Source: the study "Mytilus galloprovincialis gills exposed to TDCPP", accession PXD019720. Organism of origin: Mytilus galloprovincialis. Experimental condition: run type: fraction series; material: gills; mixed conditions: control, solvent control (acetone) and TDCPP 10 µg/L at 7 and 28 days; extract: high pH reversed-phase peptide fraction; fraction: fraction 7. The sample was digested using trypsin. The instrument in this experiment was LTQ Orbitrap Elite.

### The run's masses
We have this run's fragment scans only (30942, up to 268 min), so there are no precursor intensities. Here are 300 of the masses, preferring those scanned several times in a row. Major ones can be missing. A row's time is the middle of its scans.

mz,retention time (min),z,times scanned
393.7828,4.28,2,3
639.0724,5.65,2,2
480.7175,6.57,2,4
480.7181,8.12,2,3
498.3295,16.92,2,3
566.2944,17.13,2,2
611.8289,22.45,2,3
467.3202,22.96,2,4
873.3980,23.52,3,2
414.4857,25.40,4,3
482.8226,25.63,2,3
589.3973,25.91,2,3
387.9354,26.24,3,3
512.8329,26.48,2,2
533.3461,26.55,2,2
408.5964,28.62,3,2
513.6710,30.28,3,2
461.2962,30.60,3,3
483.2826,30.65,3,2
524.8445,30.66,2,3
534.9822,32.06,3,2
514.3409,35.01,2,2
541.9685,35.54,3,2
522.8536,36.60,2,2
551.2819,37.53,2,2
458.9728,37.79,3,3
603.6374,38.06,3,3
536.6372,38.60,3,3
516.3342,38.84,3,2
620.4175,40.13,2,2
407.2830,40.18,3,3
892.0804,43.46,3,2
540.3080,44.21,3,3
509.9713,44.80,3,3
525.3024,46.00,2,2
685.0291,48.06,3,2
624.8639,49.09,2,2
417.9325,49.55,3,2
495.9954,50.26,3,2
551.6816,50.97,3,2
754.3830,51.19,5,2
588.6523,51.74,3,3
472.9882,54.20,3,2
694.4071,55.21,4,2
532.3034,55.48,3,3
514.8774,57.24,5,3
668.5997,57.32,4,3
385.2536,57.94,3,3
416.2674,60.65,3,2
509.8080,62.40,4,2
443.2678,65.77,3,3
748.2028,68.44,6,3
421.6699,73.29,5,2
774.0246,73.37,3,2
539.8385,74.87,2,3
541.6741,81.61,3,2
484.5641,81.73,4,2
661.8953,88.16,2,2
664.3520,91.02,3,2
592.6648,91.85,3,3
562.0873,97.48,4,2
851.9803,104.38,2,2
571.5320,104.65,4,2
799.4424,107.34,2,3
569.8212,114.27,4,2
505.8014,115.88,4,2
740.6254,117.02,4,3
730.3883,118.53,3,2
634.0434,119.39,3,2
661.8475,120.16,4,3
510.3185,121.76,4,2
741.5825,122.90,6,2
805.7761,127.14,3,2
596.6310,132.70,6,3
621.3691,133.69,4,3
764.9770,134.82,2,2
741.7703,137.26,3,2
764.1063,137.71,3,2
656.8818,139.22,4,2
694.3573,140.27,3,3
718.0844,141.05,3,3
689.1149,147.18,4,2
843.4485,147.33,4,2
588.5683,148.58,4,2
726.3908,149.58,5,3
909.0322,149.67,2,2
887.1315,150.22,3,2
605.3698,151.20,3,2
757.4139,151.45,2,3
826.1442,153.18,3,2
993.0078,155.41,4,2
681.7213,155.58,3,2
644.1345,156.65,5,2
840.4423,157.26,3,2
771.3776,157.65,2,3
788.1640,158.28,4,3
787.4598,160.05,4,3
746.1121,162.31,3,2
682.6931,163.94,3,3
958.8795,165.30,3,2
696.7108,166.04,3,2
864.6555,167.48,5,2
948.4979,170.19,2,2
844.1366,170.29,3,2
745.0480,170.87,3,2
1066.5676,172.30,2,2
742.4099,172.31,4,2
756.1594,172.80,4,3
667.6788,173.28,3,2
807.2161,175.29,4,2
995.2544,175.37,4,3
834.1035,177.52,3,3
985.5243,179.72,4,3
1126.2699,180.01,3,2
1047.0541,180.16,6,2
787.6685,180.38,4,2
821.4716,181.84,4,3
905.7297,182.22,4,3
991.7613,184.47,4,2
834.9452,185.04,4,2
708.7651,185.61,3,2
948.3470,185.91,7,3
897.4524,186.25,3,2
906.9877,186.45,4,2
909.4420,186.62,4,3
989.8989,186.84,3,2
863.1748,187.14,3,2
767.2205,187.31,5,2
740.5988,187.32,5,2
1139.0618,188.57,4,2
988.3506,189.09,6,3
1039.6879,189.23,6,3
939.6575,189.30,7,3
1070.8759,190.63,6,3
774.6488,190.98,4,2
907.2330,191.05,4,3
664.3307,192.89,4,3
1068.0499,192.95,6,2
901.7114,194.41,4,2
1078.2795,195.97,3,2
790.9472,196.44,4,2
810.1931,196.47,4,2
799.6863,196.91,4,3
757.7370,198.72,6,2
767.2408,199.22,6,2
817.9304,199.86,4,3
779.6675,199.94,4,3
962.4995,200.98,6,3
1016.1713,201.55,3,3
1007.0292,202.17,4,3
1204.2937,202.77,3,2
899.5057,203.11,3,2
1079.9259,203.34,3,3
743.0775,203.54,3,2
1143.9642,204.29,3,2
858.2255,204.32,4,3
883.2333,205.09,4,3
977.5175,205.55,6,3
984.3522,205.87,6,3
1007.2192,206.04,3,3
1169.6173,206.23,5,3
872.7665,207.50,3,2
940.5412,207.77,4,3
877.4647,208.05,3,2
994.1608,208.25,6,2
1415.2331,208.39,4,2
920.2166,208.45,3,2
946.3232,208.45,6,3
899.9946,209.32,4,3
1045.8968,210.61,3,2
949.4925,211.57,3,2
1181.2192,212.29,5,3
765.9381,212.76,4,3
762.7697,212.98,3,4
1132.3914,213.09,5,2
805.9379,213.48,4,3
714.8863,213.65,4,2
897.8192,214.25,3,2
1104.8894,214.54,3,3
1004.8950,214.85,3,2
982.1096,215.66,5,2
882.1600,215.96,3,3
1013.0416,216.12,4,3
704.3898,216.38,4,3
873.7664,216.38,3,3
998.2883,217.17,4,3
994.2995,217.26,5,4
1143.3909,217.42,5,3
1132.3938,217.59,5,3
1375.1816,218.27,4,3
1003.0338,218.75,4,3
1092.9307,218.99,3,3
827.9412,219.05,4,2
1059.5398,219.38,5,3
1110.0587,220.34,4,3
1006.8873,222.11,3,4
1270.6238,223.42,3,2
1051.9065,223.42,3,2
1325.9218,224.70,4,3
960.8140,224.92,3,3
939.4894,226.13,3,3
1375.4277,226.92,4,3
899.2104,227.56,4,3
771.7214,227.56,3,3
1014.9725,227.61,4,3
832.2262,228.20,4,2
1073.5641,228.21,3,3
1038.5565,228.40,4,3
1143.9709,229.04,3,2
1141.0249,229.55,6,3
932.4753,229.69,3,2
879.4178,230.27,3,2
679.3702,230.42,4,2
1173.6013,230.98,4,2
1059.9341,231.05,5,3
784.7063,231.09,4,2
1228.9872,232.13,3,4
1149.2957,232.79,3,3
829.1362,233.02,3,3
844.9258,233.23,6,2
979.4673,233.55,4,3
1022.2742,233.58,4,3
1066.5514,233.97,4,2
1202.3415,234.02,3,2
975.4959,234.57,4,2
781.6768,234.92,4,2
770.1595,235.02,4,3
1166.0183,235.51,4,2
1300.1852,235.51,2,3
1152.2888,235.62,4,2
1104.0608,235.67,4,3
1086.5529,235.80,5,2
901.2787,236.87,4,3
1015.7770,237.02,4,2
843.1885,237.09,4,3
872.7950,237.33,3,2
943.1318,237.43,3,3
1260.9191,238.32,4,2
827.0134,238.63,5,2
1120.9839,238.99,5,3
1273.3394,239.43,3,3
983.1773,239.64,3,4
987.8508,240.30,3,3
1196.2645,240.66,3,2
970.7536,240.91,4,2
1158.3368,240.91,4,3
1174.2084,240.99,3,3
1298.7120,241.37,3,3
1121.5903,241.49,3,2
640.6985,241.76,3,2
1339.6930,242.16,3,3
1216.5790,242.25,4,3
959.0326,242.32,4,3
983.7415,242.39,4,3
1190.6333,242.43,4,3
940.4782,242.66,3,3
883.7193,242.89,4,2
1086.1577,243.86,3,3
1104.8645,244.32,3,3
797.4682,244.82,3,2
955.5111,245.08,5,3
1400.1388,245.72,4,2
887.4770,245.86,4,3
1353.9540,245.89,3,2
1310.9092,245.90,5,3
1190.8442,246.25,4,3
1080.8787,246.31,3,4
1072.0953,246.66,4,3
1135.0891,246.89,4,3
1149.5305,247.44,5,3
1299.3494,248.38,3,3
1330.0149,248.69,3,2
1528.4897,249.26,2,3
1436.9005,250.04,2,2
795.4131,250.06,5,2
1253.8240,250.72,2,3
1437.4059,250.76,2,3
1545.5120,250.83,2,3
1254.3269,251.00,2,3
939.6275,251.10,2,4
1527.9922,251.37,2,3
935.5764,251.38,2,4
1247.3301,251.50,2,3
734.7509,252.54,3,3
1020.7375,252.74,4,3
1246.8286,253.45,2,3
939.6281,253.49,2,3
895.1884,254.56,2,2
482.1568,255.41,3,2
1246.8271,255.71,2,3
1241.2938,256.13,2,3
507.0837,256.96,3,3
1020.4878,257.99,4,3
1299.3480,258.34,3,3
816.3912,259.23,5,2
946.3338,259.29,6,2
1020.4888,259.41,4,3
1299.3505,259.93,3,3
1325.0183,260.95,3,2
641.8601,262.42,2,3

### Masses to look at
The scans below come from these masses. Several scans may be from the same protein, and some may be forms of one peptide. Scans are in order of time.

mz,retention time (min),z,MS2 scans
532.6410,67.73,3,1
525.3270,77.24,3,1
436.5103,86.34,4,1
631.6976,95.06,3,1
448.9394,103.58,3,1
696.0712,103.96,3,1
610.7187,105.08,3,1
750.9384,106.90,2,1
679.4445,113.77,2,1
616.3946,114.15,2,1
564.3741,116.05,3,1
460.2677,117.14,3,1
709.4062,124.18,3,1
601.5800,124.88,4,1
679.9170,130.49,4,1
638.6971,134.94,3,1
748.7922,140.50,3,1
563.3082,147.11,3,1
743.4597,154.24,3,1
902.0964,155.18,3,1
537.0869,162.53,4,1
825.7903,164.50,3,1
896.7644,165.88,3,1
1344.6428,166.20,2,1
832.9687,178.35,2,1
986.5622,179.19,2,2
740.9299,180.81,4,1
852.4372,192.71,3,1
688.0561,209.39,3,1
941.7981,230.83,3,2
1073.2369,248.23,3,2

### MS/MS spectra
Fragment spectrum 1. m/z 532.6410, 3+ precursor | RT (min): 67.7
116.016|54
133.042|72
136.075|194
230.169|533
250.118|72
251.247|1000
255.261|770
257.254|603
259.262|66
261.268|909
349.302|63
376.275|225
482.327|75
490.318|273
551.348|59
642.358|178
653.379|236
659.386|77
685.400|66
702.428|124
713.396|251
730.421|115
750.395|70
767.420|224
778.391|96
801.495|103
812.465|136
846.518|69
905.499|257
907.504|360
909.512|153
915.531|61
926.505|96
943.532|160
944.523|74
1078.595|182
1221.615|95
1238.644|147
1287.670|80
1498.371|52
Explained peaks:
ion	m/z
y1	376.275
y2	490.318
y3	653.379
y4	767.420
b3	659.386
b4	730.421
b6	943.532
y4-NH3	750.395
b2-NH3	482.327
b3-NH3	642.358
b4-NH3	713.396
b5-NH3	812.465
b6-NH3	926.505
a4	702.428
a6	915.531
imm C(cam)	133.042
imm Y	136.075
tag ion	230.169
Putative peptide: [+229.1629]-RLC[+57.0215]AVNYNK[+229.1629] (99%)
Protein: Phenylalanyl-tRNA synthetase beta chain (MGAL_10B012203, A0A8B6DZJ3)

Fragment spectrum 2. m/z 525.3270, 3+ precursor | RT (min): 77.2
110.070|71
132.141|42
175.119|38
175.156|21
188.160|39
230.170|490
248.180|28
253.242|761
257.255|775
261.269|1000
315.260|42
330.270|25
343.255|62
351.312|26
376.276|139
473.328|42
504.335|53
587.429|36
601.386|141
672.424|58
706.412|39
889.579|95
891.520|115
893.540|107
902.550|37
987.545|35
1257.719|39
Explained peaks:
ion	m/z
y1	376.276
y2	504.335
y3	601.386
y4	672.424
y6	987.545
b1	587.429
b3	902.550
tag ion	230.170
Putative peptide: [+229.1629]-K[+229.1629]WEAPQK[+229.1629] (90%)
Protein: Protein arginine N-methyltransferase (A0A126Q9B4)

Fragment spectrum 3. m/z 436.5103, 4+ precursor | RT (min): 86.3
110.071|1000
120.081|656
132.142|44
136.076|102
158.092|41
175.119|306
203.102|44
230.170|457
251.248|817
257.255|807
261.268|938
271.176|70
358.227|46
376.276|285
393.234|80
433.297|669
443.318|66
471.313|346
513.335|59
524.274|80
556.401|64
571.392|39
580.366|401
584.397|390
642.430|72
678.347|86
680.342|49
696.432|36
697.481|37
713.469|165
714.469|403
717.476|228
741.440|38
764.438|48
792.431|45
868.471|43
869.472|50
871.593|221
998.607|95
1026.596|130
Explained peaks:
ion	m/z
y1	376.276
y2	433.297
y3	580.366
b4	1026.596
b2-NH3	717.476
a4	998.607
imm H	110.071
imm F	120.081
imm Y	136.076
tag ion	230.170
Putative peptide: [+229.1629]-K[+229.1629]FYEHFGK[+229.1629] (99%)
Protein: Heat shock protein 90 (hsp90-2, C0Z203)

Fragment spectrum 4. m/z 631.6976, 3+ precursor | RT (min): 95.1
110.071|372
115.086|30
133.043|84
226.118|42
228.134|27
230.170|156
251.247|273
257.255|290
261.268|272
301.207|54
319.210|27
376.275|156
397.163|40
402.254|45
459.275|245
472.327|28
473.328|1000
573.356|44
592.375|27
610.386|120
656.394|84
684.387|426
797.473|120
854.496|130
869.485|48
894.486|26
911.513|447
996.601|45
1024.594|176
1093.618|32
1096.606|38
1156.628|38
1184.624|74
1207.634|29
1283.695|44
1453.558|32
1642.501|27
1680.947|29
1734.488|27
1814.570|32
Explained peaks:
ion	m/z
y1	376.275
y2	473.328
y3	610.386
y5	869.485
y8	1096.606
b1	301.207
b2	402.254
b3	459.275
b5	684.387
b6	797.473
b7	854.496
b8	911.513
b9	1024.594
b10	1184.624
b11	1283.695
y3-H2O	592.375
b8-NH3	894.486
a5	656.394
a9	996.601
a10	1156.628
int(PQ)	226.118
int(LGG)	228.134
int(C[+57.0215]VH)	397.163
imm H	110.071
imm C(cam)	133.043
tag ion	230.170
Putative peptide: [+229.1629]-ATGPQLGGIC[+57.0215]VHPK[+229.1629] (99%)
Protein: Uncharacterized protein (MGAL_10B062541, A0A8B6C256)

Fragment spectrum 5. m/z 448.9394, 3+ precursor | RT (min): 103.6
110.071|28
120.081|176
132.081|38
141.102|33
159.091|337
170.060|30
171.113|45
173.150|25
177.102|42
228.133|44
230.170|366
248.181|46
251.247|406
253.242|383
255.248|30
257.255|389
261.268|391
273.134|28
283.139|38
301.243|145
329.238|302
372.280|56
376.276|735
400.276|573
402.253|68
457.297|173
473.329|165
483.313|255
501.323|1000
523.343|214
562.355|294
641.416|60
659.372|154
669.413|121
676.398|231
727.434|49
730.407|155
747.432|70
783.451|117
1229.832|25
Explained peaks:
ion	m/z
y1	376.276
y2	562.355
y3	676.398
y4	747.432
b1	329.238
b2	400.276
b3	501.323
b5	669.413
b6	783.451
y3-NH3	659.372
y4-NH3	730.407
b3-H2O	483.313
a1	301.243
a2	372.280
a3	473.329
a5	641.416
int(PAN)	283.139
imm W	159.091
tag ion	230.170
Putative peptide: [+229.1629]-VATPANWK[+229.1629] (99%)
Protein: Peroxiredoxin 6, 1-Cys peroxiredoxin (MGAL_10B004040, A0A8B6FA66)

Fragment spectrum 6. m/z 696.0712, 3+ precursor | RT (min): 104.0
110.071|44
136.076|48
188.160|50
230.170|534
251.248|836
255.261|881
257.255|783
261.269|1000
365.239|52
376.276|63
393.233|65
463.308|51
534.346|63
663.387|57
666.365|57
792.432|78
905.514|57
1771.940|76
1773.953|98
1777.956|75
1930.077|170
Explained peaks:
ion	m/z
y1	376.276
y2	463.308
y3	534.346
y4	663.387
y5	792.432
y6	905.514
b1	393.233
b4	666.365
a1	365.239
imm Y	136.076
tag ion	230.170
Putative peptide: [+229.1629]-YTTAASK[+229.1629]LEEASK[+229.1629] (90%)
Protein: Tropomyosin (P91958)

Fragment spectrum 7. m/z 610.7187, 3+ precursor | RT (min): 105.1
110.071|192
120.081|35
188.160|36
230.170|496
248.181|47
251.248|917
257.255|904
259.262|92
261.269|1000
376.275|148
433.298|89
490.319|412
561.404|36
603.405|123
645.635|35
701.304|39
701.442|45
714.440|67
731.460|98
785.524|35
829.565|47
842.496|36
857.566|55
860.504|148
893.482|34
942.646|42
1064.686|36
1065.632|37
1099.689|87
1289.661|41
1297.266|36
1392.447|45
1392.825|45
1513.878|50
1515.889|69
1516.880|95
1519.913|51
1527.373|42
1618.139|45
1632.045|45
Explained peaks:
ion	m/z
y1	376.275
y2	433.298
y3	490.319
y4	603.405
y5	731.460
y6	860.504
b4	857.566
b6	1099.689
y5-NH3	714.440
y6-H2O	842.496
a4	829.565
tag ion	230.170
Putative peptide: [+229.1629]-GK[+229.1629]NVIEQLGGK[+229.1629] (99%)
Protein: V-type H+-transporting ATPase subunit H (MGAL_10B022895, A0A8B6BNK0)

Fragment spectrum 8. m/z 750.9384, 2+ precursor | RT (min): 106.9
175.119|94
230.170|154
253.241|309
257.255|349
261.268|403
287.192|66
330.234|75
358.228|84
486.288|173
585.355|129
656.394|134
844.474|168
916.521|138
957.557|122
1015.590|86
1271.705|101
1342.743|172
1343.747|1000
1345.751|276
Explained peaks:
ion	m/z
y1	175.119
y8	916.521
y9	1015.590
b1	287.192
b2	358.228
b3	486.288
b4	585.355
b5	656.394
b7	844.474
b8	957.557
a2	330.234
tag ion	230.170
Putative peptide: [+229.1629]-GAQVATSLLQQR (99%)
Protein: V-type H+-transporting ATPase subunit H (MGAL_10B022895, A0A8B6BNK0)

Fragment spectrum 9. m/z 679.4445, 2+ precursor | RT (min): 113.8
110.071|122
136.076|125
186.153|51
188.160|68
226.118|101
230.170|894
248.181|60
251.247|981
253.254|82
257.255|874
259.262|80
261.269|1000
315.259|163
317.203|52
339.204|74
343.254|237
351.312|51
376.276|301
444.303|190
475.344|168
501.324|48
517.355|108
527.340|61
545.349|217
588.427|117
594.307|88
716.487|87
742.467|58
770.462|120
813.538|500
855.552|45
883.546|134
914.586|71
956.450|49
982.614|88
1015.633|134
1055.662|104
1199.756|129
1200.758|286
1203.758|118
Explained peaks:
ion	m/z
y1	376.276
y2	475.344
y3	588.427
y4	716.487
y5	813.538
y6	914.586
y7	1015.633
b1	343.254
b2	444.303
b3	545.349
b5	770.462
b6	883.546
b7	982.614
b3-H2O	527.340
a1	315.259
a3	517.355
a5	742.467
a6	855.552
int(PQI)	339.204
tag ion	230.170
Putative peptide: [+229.1629]-LTTPQIVK[+229.1629] (99%)
Protein: Myosin V (MGAL_10B040374, A0A8B6FZZ0)

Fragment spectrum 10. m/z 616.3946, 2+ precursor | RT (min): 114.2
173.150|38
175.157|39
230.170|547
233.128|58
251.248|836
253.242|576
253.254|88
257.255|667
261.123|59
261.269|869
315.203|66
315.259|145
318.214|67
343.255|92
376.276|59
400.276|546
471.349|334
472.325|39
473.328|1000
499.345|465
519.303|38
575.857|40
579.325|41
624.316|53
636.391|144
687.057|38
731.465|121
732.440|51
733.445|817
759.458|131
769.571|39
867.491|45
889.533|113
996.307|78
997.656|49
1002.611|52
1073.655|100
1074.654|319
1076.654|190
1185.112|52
Explained peaks:
ion	m/z
y1	376.276
y2	473.328
y3	636.391
y4	733.445
y6	889.533
b1	343.255
b2	400.276
b3	499.345
b5	759.458
a1	315.259
a3	471.349
a5	731.465
int(PY-CO)	233.128
int(PY)	261.123
tag ion	230.170
Putative peptide: [+229.1629]-LGVPYPK[+229.1629] (99%)
Protein: UDP-N-acetylglucosamine diphosphorylase (MGAL_10B049153, A0A8B6DNN5)

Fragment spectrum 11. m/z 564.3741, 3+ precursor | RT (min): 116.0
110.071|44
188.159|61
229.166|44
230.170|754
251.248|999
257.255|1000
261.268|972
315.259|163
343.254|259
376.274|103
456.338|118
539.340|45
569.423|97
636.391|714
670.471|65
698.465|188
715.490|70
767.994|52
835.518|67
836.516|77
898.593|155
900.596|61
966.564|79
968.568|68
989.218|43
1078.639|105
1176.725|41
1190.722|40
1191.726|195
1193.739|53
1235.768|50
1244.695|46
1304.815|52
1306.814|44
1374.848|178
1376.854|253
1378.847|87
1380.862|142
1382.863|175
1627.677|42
Explained peaks:
ion	m/z
y1	376.274
y2	539.340
y3	636.391
y6	1235.768
b1	343.254
b2	456.338
b3	569.423
b4	698.465
a1	315.259
a4	670.471
tag ion	230.170
Putative peptide: [+229.1629]-IILEK[+229.1629]PYK[+229.1629] (95%)
Protein: UDP-N-acetylglucosamine diphosphorylase (MGAL_10B049153, A0A8B6DNN5)

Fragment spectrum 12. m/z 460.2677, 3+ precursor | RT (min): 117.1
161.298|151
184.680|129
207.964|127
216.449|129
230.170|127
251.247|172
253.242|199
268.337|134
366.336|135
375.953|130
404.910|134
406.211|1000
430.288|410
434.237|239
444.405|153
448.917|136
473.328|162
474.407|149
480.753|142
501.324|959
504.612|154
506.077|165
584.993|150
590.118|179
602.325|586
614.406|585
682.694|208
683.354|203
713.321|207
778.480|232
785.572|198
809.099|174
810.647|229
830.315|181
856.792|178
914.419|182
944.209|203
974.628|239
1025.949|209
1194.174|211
Explained peaks:
ion	m/z
y4	434.237
y6	602.325
b2	430.288
b3	501.324
b4	614.406
a3	473.328
tag ion	230.170
Putative peptide: [+229.1629]-LSALYPATTGR (99%)
Protein: Peroxiredoxin 6, 1-Cys peroxiredoxin (MGAL_10B004040, A0A8B6FA66)

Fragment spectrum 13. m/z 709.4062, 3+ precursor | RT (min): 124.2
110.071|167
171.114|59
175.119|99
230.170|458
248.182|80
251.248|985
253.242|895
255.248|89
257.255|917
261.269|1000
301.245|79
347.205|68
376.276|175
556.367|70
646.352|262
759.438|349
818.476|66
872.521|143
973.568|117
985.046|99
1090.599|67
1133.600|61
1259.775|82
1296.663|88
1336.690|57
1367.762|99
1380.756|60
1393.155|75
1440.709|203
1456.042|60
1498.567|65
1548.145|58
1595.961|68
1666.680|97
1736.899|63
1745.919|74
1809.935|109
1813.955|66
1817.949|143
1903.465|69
Explained peaks:
ion	m/z
y1	175.119
y3	347.205
y6	646.352
y7	759.438
y8	872.521
y9	973.568
y10	1133.600
y11	1296.663
y13	1440.709
a1	301.245
tag ion	230.170
Putative peptide: [+229.1629]-VK[+229.1629]GSYC[+57.0215]TILGIEATR (99%)
Protein: Mannose-1-phosphate guanylyltransferase (MGAL_10B027712, A0A8B6DB59)

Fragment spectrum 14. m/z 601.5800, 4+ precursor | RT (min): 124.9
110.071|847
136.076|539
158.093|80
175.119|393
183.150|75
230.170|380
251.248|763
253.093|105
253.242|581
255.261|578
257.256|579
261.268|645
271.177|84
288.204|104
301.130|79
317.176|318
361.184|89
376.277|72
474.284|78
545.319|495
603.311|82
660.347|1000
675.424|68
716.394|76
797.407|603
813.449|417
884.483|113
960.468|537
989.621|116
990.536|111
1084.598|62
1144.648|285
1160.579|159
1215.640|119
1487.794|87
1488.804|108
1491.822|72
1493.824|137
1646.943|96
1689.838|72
Explained peaks:
ion	m/z
y1	175.119
y2	288.204
y3	474.284
y4	545.319
y5	660.347
y6	797.407
y7	960.468
y9	1160.579
b5	1144.648
y1-NH3	158.093
y2-NH3	271.177
int(HD)	253.093
int(NW)	301.130
imm H	110.071
imm Y	136.076
tag ion	230.170
Putative peptide: [+229.1629]-K[+229.1629]QNWEVTVYHDAWIR (98%)
Protein: Uncharacterized protein (MGAL_10B042154, A0A8B6FP06)

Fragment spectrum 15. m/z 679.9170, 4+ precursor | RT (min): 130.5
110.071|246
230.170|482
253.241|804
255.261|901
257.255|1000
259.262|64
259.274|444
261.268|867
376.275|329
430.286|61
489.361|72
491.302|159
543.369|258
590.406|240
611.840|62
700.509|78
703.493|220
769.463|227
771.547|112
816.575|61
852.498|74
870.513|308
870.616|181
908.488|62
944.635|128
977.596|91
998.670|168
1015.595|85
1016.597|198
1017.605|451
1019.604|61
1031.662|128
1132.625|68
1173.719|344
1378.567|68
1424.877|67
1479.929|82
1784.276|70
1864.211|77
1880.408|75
Explained peaks:
ion	m/z
y1	376.275
y2	491.302
y4	977.596
y6	1173.719
b2	700.509
b3	771.547
b4	870.616
b5	998.670
b12^2	870.513
b10-CH4SO	1479.929
tag ion	230.170
Putative peptide: [+229.1629]-K[+229.1629]LAVQLGM[+15.9949]LDPVEK[+229.1629]DK[+229.1629] (99%)
Protein: Peroxiredoxin 6, 1-Cys peroxiredoxin (MGAL_10B004040, A0A8B6FA66)

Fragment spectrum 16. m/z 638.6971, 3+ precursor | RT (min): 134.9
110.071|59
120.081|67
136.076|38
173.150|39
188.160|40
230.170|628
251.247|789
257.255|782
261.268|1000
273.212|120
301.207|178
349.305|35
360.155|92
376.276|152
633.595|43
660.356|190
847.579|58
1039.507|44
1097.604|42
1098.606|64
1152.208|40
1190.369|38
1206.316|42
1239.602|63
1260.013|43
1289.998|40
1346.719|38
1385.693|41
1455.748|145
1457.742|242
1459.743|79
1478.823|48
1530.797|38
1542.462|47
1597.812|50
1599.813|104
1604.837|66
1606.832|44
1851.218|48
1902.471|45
Explained peaks:
ion	m/z
y1	376.276
y3	847.579
b1	301.207
b4	660.356
a1	273.212
imm F	120.081
tag ion	230.170
Putative peptide: [+229.1629]-APFDMFENK[+229.1629]K[+229.1629] (90%)
Protein: Heat shock protein 90 (hsp90-2, C0Z203)

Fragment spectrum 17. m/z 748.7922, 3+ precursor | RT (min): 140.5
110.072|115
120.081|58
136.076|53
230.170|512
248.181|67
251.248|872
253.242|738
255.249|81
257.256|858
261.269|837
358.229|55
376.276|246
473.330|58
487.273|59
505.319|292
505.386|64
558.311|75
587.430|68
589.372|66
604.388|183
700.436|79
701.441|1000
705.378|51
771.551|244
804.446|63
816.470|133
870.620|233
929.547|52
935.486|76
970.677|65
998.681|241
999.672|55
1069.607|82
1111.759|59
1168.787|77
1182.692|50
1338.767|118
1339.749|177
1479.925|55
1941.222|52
Against scan 15, this peptide measures about 472.28 Da lighter. Recurring here: that scan's b3, b4, b5 and y1. Moved by the same mass: scan 15's y4 to 505.319 (y2 here), y6 to 701.441 (y4 here).
Explained peaks:
ion	m/z
y1	376.276
y2	505.319
y3	604.388
y4	701.441
y5	816.470
y6	929.547
b1	587.430
b3	771.551
b4	870.620
b5	998.681
b6	1111.759
b7	1168.787
y8-CH4SO	1069.607
y9-CH4SO	1182.692
b10-CH4SO	1479.925
a5	970.677
tag ion	230.170
Putative peptide: [+229.1629]-K[+229.1629]LAVQLGM[+15.9949]LDPVEK[+229.1629] (99%)
Protein: Peroxiredoxin 6, 1-Cys peroxiredoxin (MGAL_10B004040, A0A8B6FA66)

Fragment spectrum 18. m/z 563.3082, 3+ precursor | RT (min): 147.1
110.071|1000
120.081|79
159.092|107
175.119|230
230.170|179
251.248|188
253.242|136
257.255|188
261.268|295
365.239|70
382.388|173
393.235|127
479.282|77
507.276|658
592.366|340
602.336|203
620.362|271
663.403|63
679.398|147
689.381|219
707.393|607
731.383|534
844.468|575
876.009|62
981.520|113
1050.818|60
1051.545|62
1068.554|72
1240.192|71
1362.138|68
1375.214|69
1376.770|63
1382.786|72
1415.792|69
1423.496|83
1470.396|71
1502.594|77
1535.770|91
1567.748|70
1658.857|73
Explained peaks:
ion	m/z
y1	175.119
y4	602.336
y5	731.383
y7	981.520
y8	1068.554
b1	393.235
b2	507.276
b3	620.362
b4	707.393
y8-NH3	1051.545
b4-H2O	689.381
a1	365.239
a2	479.282
a3	592.366
a4	679.398
imm H	110.071
imm W	159.092
tag ion	230.170
Putative peptide: [+229.1629]-YNLSHLEQWLR (99%)
Protein: Myosin V (MGAL_10B040374, A0A8B6FZZ0)

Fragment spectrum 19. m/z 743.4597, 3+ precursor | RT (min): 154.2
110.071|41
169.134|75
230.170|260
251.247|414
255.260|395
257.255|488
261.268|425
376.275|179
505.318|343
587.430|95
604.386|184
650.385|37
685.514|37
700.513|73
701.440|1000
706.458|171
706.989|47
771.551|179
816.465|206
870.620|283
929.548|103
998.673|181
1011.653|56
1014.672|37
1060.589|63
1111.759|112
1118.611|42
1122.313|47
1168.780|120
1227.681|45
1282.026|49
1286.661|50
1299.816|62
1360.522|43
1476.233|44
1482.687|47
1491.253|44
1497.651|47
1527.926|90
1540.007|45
Compared with scan 17, this peptide measures about 16.00 Da lighter. The peaks in common include that scan's b6, b7, y1, y2, y3, y4, y5 and y6.
Explained peaks:
ion	m/z
y1	376.275
y2	505.318
y3	604.386
y4	701.440
y5	816.465
y6	929.548
y7	1060.589
b1	587.430
b2	700.513
b3	771.551
b4	870.620
b5	998.673
b6	1111.759
b7	1168.780
b8	1299.816
b10	1527.926
tag ion	230.170
Putative peptide: [+229.1629]-K[+229.1629]LAVQLGMLDPVEK[+229.1629] (99%)
Protein: Peroxiredoxin 6, 1-Cys peroxiredoxin (MGAL_10B004040, A0A8B6FA66)

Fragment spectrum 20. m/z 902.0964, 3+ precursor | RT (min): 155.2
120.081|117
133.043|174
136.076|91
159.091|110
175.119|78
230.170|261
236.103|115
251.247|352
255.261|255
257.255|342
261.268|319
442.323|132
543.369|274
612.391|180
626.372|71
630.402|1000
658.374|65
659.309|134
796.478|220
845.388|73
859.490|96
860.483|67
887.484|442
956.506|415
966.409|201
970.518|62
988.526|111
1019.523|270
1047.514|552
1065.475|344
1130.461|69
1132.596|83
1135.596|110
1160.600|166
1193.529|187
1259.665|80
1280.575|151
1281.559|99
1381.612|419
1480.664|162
Explained peaks:
ion	m/z
y1	175.119
y8	966.409
b2	442.323
b3	543.369
b4	630.402
b6	887.484
b7	1047.514
b8	1160.600
b9	1259.665
y6-CH4SO	659.309
y7-CH4SO	845.388
y9-CH4SO	1065.475
y10-CH4SO	1193.529
y12-CH4SO	1381.612
b4-H2O	612.391
a6	859.490
a7	1019.523
imm C(cam)	133.043
imm Y	136.076
imm W	159.091
tag ion	230.170
Putative peptide: [+229.1629]-LVTSPC[+57.0215]C[+57.0215]IVTSQYGWSANM[+15.9949]ER (90%)
Protein: Heat shock protein 90 (hsp90-2, C0Z203)

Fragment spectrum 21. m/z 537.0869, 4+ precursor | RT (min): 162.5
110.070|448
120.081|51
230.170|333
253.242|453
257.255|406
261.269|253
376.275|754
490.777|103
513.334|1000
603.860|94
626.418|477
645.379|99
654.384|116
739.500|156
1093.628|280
Explained peaks:
ion	m/z
y1	376.275
y2	513.334
y3	626.418
y4	739.500
b4^2	490.777
b5	1093.628
b6^2	603.860
b7^2	654.384
b7-H2O^2	645.379
imm H	110.070
tag ion	230.170
Putative peptide: [+229.1629]-YK[+229.1629]DDLITVLLHK[+229.1629] (99%)
Protein: CS domain-containing protein (MGAL_10B004793, A0A8B6DIV7)

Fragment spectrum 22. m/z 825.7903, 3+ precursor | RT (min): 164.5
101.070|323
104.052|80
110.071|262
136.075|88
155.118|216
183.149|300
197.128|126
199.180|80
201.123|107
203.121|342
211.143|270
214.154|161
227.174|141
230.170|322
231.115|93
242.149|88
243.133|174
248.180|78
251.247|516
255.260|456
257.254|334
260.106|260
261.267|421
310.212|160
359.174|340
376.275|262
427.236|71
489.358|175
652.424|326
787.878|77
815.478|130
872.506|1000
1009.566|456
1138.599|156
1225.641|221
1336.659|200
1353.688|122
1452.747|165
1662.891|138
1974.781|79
Explained peaks:
ion	m/z
y1	376.275
y2	489.358
y3	652.424
y4	815.478
y5	872.506
y6	1009.566
y7	1138.599
y8	1225.641
y9	1353.688
y10	1452.747
y12	1662.891
b2	231.115
b3	359.174
y9-NH3	1336.659
a2	203.121
int(PI-CO)	183.149
int(VP)	197.128
int(LL-CO)	199.180
int(PI)	211.143
int(QL-CO)	214.154
int(LL)	227.174
int(QL)	242.149
int(LE)	243.133
int(MQ)	260.106
int(VPI)	310.212
imm Q	101.070
imm M	104.052
imm H	110.071
imm Y	136.075
tag ion	230.170
Putative peptide: VMQLLEVPIVQSEHGYYIK[+229.1629] (99%)
Protein: Phenylalanyl-tRNA synthetase beta chain (MGAL_10B012203, A0A8B6DZJ3)

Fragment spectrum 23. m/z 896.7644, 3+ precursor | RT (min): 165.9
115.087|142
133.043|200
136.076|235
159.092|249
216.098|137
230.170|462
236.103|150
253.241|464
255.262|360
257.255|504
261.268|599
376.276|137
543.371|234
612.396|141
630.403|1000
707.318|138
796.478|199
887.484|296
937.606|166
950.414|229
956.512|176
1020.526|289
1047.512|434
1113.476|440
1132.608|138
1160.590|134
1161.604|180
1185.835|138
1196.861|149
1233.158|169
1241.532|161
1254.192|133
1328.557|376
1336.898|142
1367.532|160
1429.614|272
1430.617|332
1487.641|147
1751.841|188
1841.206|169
Compared with scan 20, this peptide measures about 16.00 Da lighter. The peaks in common include scan 20's b3, b4, b6, b7 and b8. Shifted by that mass: scan 20's y8 to 950.414.
Explained peaks:
ion	m/z
y6	707.318
y8	950.414
y9	1113.476
y10	1241.532
y11	1328.557
y12	1429.614
b3	543.371
b4	630.403
b6	887.484
b7	1047.512
b8	1160.590
b4-H2O	612.396
a8	1132.608
int(SQ)	216.098
imm C(cam)	133.043
imm Y	136.076
imm W	159.092
tag ion	230.170
b8 13C	1161.604
y12 13C	1430.617
Putative peptide: [+229.1629]-LVTSPC[+57.0215]C[+57.0215]IVTSQYGWSANMER (99%)
Protein: Heat shock protein 90 (hsp90-2, C0Z203)

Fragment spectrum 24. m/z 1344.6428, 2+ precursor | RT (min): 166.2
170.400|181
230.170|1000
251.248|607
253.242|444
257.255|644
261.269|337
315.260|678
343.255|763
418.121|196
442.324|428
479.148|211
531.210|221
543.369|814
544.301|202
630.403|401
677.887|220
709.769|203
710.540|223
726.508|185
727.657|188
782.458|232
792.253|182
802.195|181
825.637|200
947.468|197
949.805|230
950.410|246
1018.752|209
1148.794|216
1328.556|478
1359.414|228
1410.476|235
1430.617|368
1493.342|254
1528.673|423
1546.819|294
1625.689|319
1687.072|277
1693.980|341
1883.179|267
The same neutral mass as scan 23, at another charge and at about the same time. Recurring here: scan 23's b3, b4, y8 and y11.
Explained peaks:
ion	m/z
y8	950.410
y11	1328.556
y13	1528.673
b1	343.255
b2	442.324
b3	543.369
b4	630.403
a1	315.260
int(PC[+57.0215]C[+57.0215])	418.121
tag ion	230.170
Putative peptide: [+229.1629]-LVTSPC[+57.0215]C[+57.0215]IVTSQYGWSANMER (90%)
Protein: Heat shock protein 90 (hsp90-2, C0Z203)

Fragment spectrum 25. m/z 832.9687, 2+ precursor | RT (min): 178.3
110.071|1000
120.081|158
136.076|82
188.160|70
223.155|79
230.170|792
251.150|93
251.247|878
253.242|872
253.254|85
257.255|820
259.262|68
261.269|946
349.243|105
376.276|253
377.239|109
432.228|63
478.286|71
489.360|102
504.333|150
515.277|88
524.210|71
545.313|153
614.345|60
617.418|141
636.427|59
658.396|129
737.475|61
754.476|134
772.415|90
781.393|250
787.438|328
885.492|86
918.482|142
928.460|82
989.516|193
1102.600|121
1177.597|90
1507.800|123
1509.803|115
Explained peaks:
ion	m/z
y1	376.276
y2	489.360
y3	636.427
y4	737.475
b1	377.239
b2	478.286
b5	781.393
b6	928.460
a1	349.243
imm F	120.081
tag ion	230.170
Putative peptide: [+229.1629]-FTTSDFTFLK[+229.1629] (90%)
Protein: protein kinase C (MGAL_10B011140, A0A8B6HM84)

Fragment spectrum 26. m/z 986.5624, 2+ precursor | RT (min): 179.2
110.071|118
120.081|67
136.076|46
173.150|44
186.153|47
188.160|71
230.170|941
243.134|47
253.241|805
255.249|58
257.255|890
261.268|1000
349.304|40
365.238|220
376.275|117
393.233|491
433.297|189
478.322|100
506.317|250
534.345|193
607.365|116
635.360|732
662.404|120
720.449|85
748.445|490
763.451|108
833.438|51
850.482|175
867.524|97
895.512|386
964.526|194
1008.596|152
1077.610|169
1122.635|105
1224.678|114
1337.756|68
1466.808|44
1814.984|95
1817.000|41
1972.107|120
Explained peaks:
ion	m/z
y1	376.275
y2	433.297
y3	534.345
y4	662.404
y5	763.451
y6	850.482
y7	964.526
y8	1077.610
y9	1224.678
y10	1337.756
y11	1466.808
b1	393.233
b2	506.317
b3	635.360
b4	748.445
b5	895.512
b6	1008.596
b7	1122.635
a1	365.238
a2	478.322
a3	607.365
a4	720.449
parent	1972.107
int(IE)	243.134
imm F	120.081
imm Y	136.076
tag ion	230.170
Putative peptide: [+229.1629]-YIELFLNSTQTGK[+229.1629] (99%)
Protein: Heterogeneous nuclear ribonucleoprotein F/H (MGAL_10B079349, A0A8B6DV60)

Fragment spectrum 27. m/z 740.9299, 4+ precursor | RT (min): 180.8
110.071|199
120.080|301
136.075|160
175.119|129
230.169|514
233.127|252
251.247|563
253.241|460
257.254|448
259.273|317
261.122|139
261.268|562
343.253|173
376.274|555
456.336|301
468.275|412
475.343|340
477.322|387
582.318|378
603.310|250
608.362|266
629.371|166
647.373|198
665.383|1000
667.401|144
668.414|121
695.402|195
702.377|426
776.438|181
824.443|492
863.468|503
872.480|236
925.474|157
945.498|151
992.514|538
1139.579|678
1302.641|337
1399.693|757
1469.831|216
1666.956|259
Explained peaks:
ion	m/z
y1	376.274
y2	477.322
y3	608.362
y4	665.383
b1	343.253
b2	456.336
b4	668.414
b9	1469.831
y4-H2O	647.373
tag ion	230.169
Putative peptide: [+229.1629]-IIPDK[+229.1629]DNNTLTIIDTGIGMTK[+229.1629] (90%)
Protein: Heat shock protein 90 (hsp90-2, C0Z203)

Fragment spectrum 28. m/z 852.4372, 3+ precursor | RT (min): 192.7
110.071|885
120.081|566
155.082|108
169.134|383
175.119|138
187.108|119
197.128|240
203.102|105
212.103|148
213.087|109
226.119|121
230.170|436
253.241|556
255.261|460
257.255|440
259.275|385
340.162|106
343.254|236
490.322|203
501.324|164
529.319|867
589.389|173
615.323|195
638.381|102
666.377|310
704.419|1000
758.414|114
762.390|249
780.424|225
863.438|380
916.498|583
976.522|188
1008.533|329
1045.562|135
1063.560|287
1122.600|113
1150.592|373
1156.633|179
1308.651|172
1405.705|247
Explained peaks:
ion	m/z
y1	175.119
y6	615.323
y7	762.390
y8	863.438
y9	976.522
y13	1308.651
b1	343.254
b2	490.322
b3	589.389
b4	704.419
b6	916.498
b7	1063.560
b8	1150.592
b7-H2O	1045.562
a8	1122.600
int(PG)	155.082
int(DP)	213.087
int(QP)	226.119
imm F	120.081
tag ion	230.170
Putative peptide: [+229.1629]-LFVDPDFSPGTSSLTFSGAQPR (99%)
Protein: Uncharacterized protein (MGAL_10B042154, A0A8B6FP06)

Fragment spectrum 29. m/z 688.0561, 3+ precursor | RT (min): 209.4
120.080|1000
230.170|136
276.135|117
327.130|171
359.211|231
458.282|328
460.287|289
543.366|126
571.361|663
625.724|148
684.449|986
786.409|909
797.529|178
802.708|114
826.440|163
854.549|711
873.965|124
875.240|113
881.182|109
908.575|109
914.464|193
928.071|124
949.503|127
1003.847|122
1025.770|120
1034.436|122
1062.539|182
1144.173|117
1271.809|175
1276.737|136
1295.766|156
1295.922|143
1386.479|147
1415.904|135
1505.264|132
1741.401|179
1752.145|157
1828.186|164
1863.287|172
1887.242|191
Explained peaks:
ion	m/z
y4	460.287
y7	786.409
y8	914.464
b1	359.211
b2	458.282
b3	571.361
b4	684.449
b5	797.529
b6	854.549
b9	1276.737
a3	543.366
int(FQ)	276.135
int(PND)	327.130
imm F	120.080
tag ion	230.170
Putative peptide: [+229.1629]-EVILIGFFQPNDALTR (99%)
Protein: Mannose-1-phosphate guanylyltransferase (MGAL_10B027712, A0A8B6DB59)

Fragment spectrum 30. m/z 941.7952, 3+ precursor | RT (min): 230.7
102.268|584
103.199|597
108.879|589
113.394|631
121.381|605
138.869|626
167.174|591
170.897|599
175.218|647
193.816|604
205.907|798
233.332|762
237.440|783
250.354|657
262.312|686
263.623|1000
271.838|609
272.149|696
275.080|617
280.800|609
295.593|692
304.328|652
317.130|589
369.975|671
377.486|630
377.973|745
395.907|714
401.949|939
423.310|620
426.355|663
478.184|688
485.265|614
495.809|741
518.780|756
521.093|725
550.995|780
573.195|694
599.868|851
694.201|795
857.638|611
Explained peaks: no assignments
Putative peptide: unassigned

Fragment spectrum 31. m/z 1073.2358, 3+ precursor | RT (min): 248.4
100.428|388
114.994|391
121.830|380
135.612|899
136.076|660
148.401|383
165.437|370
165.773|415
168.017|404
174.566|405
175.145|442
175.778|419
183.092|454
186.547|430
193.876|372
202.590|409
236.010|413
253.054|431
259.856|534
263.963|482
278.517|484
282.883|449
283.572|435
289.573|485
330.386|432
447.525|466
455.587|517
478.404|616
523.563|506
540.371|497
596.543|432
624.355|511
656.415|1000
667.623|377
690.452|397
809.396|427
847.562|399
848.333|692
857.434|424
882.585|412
Explained peaks:
ion	m/z
y7	809.396
b4	656.415
b6	882.585
imm Y	136.076
Putative peptide: [+229.1629]-DLVVLLYETSLLASGFSLEEPQSHANR (60%)
Protein: Heat shock protein 90 (hsp90-2, C0Z203), if the peptide is right

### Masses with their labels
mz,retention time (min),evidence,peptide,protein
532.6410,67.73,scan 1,[+229.1629]-RLC[+57.0215]AVNYNK[+229.1629],Phenylalanyl-tRNA synthetase beta chain (A0A8B6DZJ3)
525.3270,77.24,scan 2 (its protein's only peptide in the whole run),[+229.1629]-K[+229.1629]WEAPQK[+229.1629],Protein arginine N-methyltransferase (A0A126Q9B4) (rests on one peptide)
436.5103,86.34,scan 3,[+229.1629]-K[+229.1629]FYEHFGK[+229.1629],hsp90-2
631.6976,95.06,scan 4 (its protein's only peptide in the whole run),[+229.1629]-ATGPQLGGIC[+57.0215]VHPK[+229.1629],Uncharacterized protein (A0A8B6C256) (rests on one peptide)
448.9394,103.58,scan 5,[+229.1629]-VATPANWK[+229.1629],"Peroxiredoxin 6, 1-Cys peroxiredoxin (A0A8B6FA66)"
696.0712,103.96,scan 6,[+229.1629]-YTTAASK[+229.1629]LEEASK[+229.1629],Tropomyosin (P91958)
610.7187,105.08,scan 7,[+229.1629]-GK[+229.1629]NVIEQLGGK[+229.1629],V-type H+-transporting ATPase subunit H (A0A8B6BNK0)
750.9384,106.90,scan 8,[+229.1629]-GAQVATSLLQQR,V-type H+-transporting ATPase subunit H (A0A8B6BNK0)
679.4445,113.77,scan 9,[+229.1629]-LTTPQIVK[+229.1629],Myosin V (A0A8B6FZZ0)
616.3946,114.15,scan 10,[+229.1629]-LGVPYPK[+229.1629],UDP-N-acetylglucosamine diphosphorylase (A0A8B6DNN5)
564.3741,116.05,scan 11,[+229.1629]-IILEK[+229.1629]PYK[+229.1629],UDP-N-acetylglucosamine diphosphorylase (A0A8B6DNN5)
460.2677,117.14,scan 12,[+229.1629]-LSALYPATTGR,"Peroxiredoxin 6, 1-Cys peroxiredoxin (A0A8B6FA66)"
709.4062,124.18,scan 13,[+229.1629]-VK[+229.1629]GSYC[+57.0215]TILGIEATR,Mannose-1-phosphate guanylyltransferase (A0A8B6DB59)
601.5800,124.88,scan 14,[+229.1629]-K[+229.1629]QNWEVTVYHDAWIR,Uncharacterized protein (A0A8B6FP06)
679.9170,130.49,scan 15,[+229.1629]-K[+229.1629]LAVQLGM[+15.9949]LDPVEK[+229.1629]DK[+229.1629],"Peroxiredoxin 6, 1-Cys peroxiredoxin (A0A8B6FA66)"
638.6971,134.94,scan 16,[+229.1629]-APFDMFENK[+229.1629]K[+229.1629],hsp90-2
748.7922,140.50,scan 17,[+229.1629]-K[+229.1629]LAVQLGM[+15.9949]LDPVEK[+229.1629],"Peroxiredoxin 6, 1-Cys peroxiredoxin (A0A8B6FA66)"
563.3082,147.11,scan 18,[+229.1629]-YNLSHLEQWLR,Myosin V (A0A8B6FZZ0)
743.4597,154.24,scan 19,[+229.1629]-K[+229.1629]LAVQLGMLDPVEK[+229.1629],"Peroxiredoxin 6, 1-Cys peroxiredoxin (A0A8B6FA66)"
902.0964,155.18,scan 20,[+229.1629]-LVTSPC[+57.0215]C[+57.0215]IVTSQYGWSANM[+15.9949]ER,hsp90-2
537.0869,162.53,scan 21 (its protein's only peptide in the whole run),[+229.1629]-YK[+229.1629]DDLITVLLHK[+229.1629],CS domain-containing protein (A0A8B6DIV7) (rests on one peptide)
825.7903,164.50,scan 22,VMQLLEVPIVQSEHGYYIK[+229.1629],Phenylalanyl-tRNA synthetase beta chain (A0A8B6DZJ3)
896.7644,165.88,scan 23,[+229.1629]-LVTSPC[+57.0215]C[+57.0215]IVTSQYGWSANMER,hsp90-2
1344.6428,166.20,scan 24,[+229.1629]-LVTSPC[+57.0215]C[+57.0215]IVTSQYGWSANMER,hsp90-2
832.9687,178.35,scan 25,[+229.1629]-FTTSDFTFLK[+229.1629],protein kinase C (A0A8B6HM84)
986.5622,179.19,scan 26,[+229.1629]-YIELFLNSTQTGK[+229.1629],Heterogeneous nuclear ribonucleoprotein F/H (A0A8B6DV60)
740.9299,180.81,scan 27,[+229.1629]-IIPDK[+229.1629]DNNTLTIIDTGIGMTK[+229.1629],hsp90-2
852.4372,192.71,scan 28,[+229.1629]-LFVDPDFSPGTSSLTFSGAQPR,Uncharacterized protein (A0A8B6FP06)
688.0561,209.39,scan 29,[+229.1629]-EVILIGFFQPNDALTR,Mannose-1-phosphate guanylyltransferase (A0A8B6DB59)
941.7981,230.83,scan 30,unknown,-
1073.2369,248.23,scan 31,[+229.1629]-DLVVLLYETSLLASGFSLEEPQSHANR (uncertain),"hsp90-2, if the peptide is right"

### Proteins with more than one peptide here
- Scans 1 and 22: 2 peptides of Phenylalanyl-tRNA synthetase beta chain (MGAL_10B012203, A0A8B6DZJ3). These scans cover residues 216-224 and 238-256 of its 309 residues.
- Scans 3, 16, 20, 23, 24 and 27: 4 peptides of Heat shock protein 90 (hsp90-2, C0Z203). These scans cover residues 76-96, 339-348, 428-435 and 584-604 of its 722 residues. Scan 31 may belong here too.
- Scans 5, 12, 15, 17 and 19: 4 peptides of Peroxiredoxin 6, 1-Cys peroxiredoxin (MGAL_10B004040, A0A8B6FA66). These scans cover residues 113-128, 149-159 and 179-186 of its 227 residues.
- Scans 7 and 8: 2 peptides of V-type H+-transporting ATPase subunit H (MGAL_10B022895, A0A8B6BNK0). These scans cover residues 50-61 and 445-455 of its 525 residues.
- Scans 9 and 18: 2 peptides of Myosin V (MGAL_10B040374, A0A8B6FZZ0). These scans cover residues 529-539 and 581-588 of its 663 residues.
- Scans 10 and 11: 2 peptides of UDP-N-acetylglucosamine diphosphorylase (MGAL_10B049153, A0A8B6DNN5). These scans cover residues 115-121 and 207-214 of its 519 residues.
- Scans 13 and 29: 2 peptides of Mannose-1-phosphate guanylyltransferase (MGAL_10B027712, A0A8B6DB59). These scans cover residues 472-487 and 554-568 of its 851 residues.
- Scans 14 and 28: 2 peptides of Uncharacterized protein (MGAL_10B042154, A0A8B6FP06). These scans cover residues 26-47 and 345-359 of its 617 residues.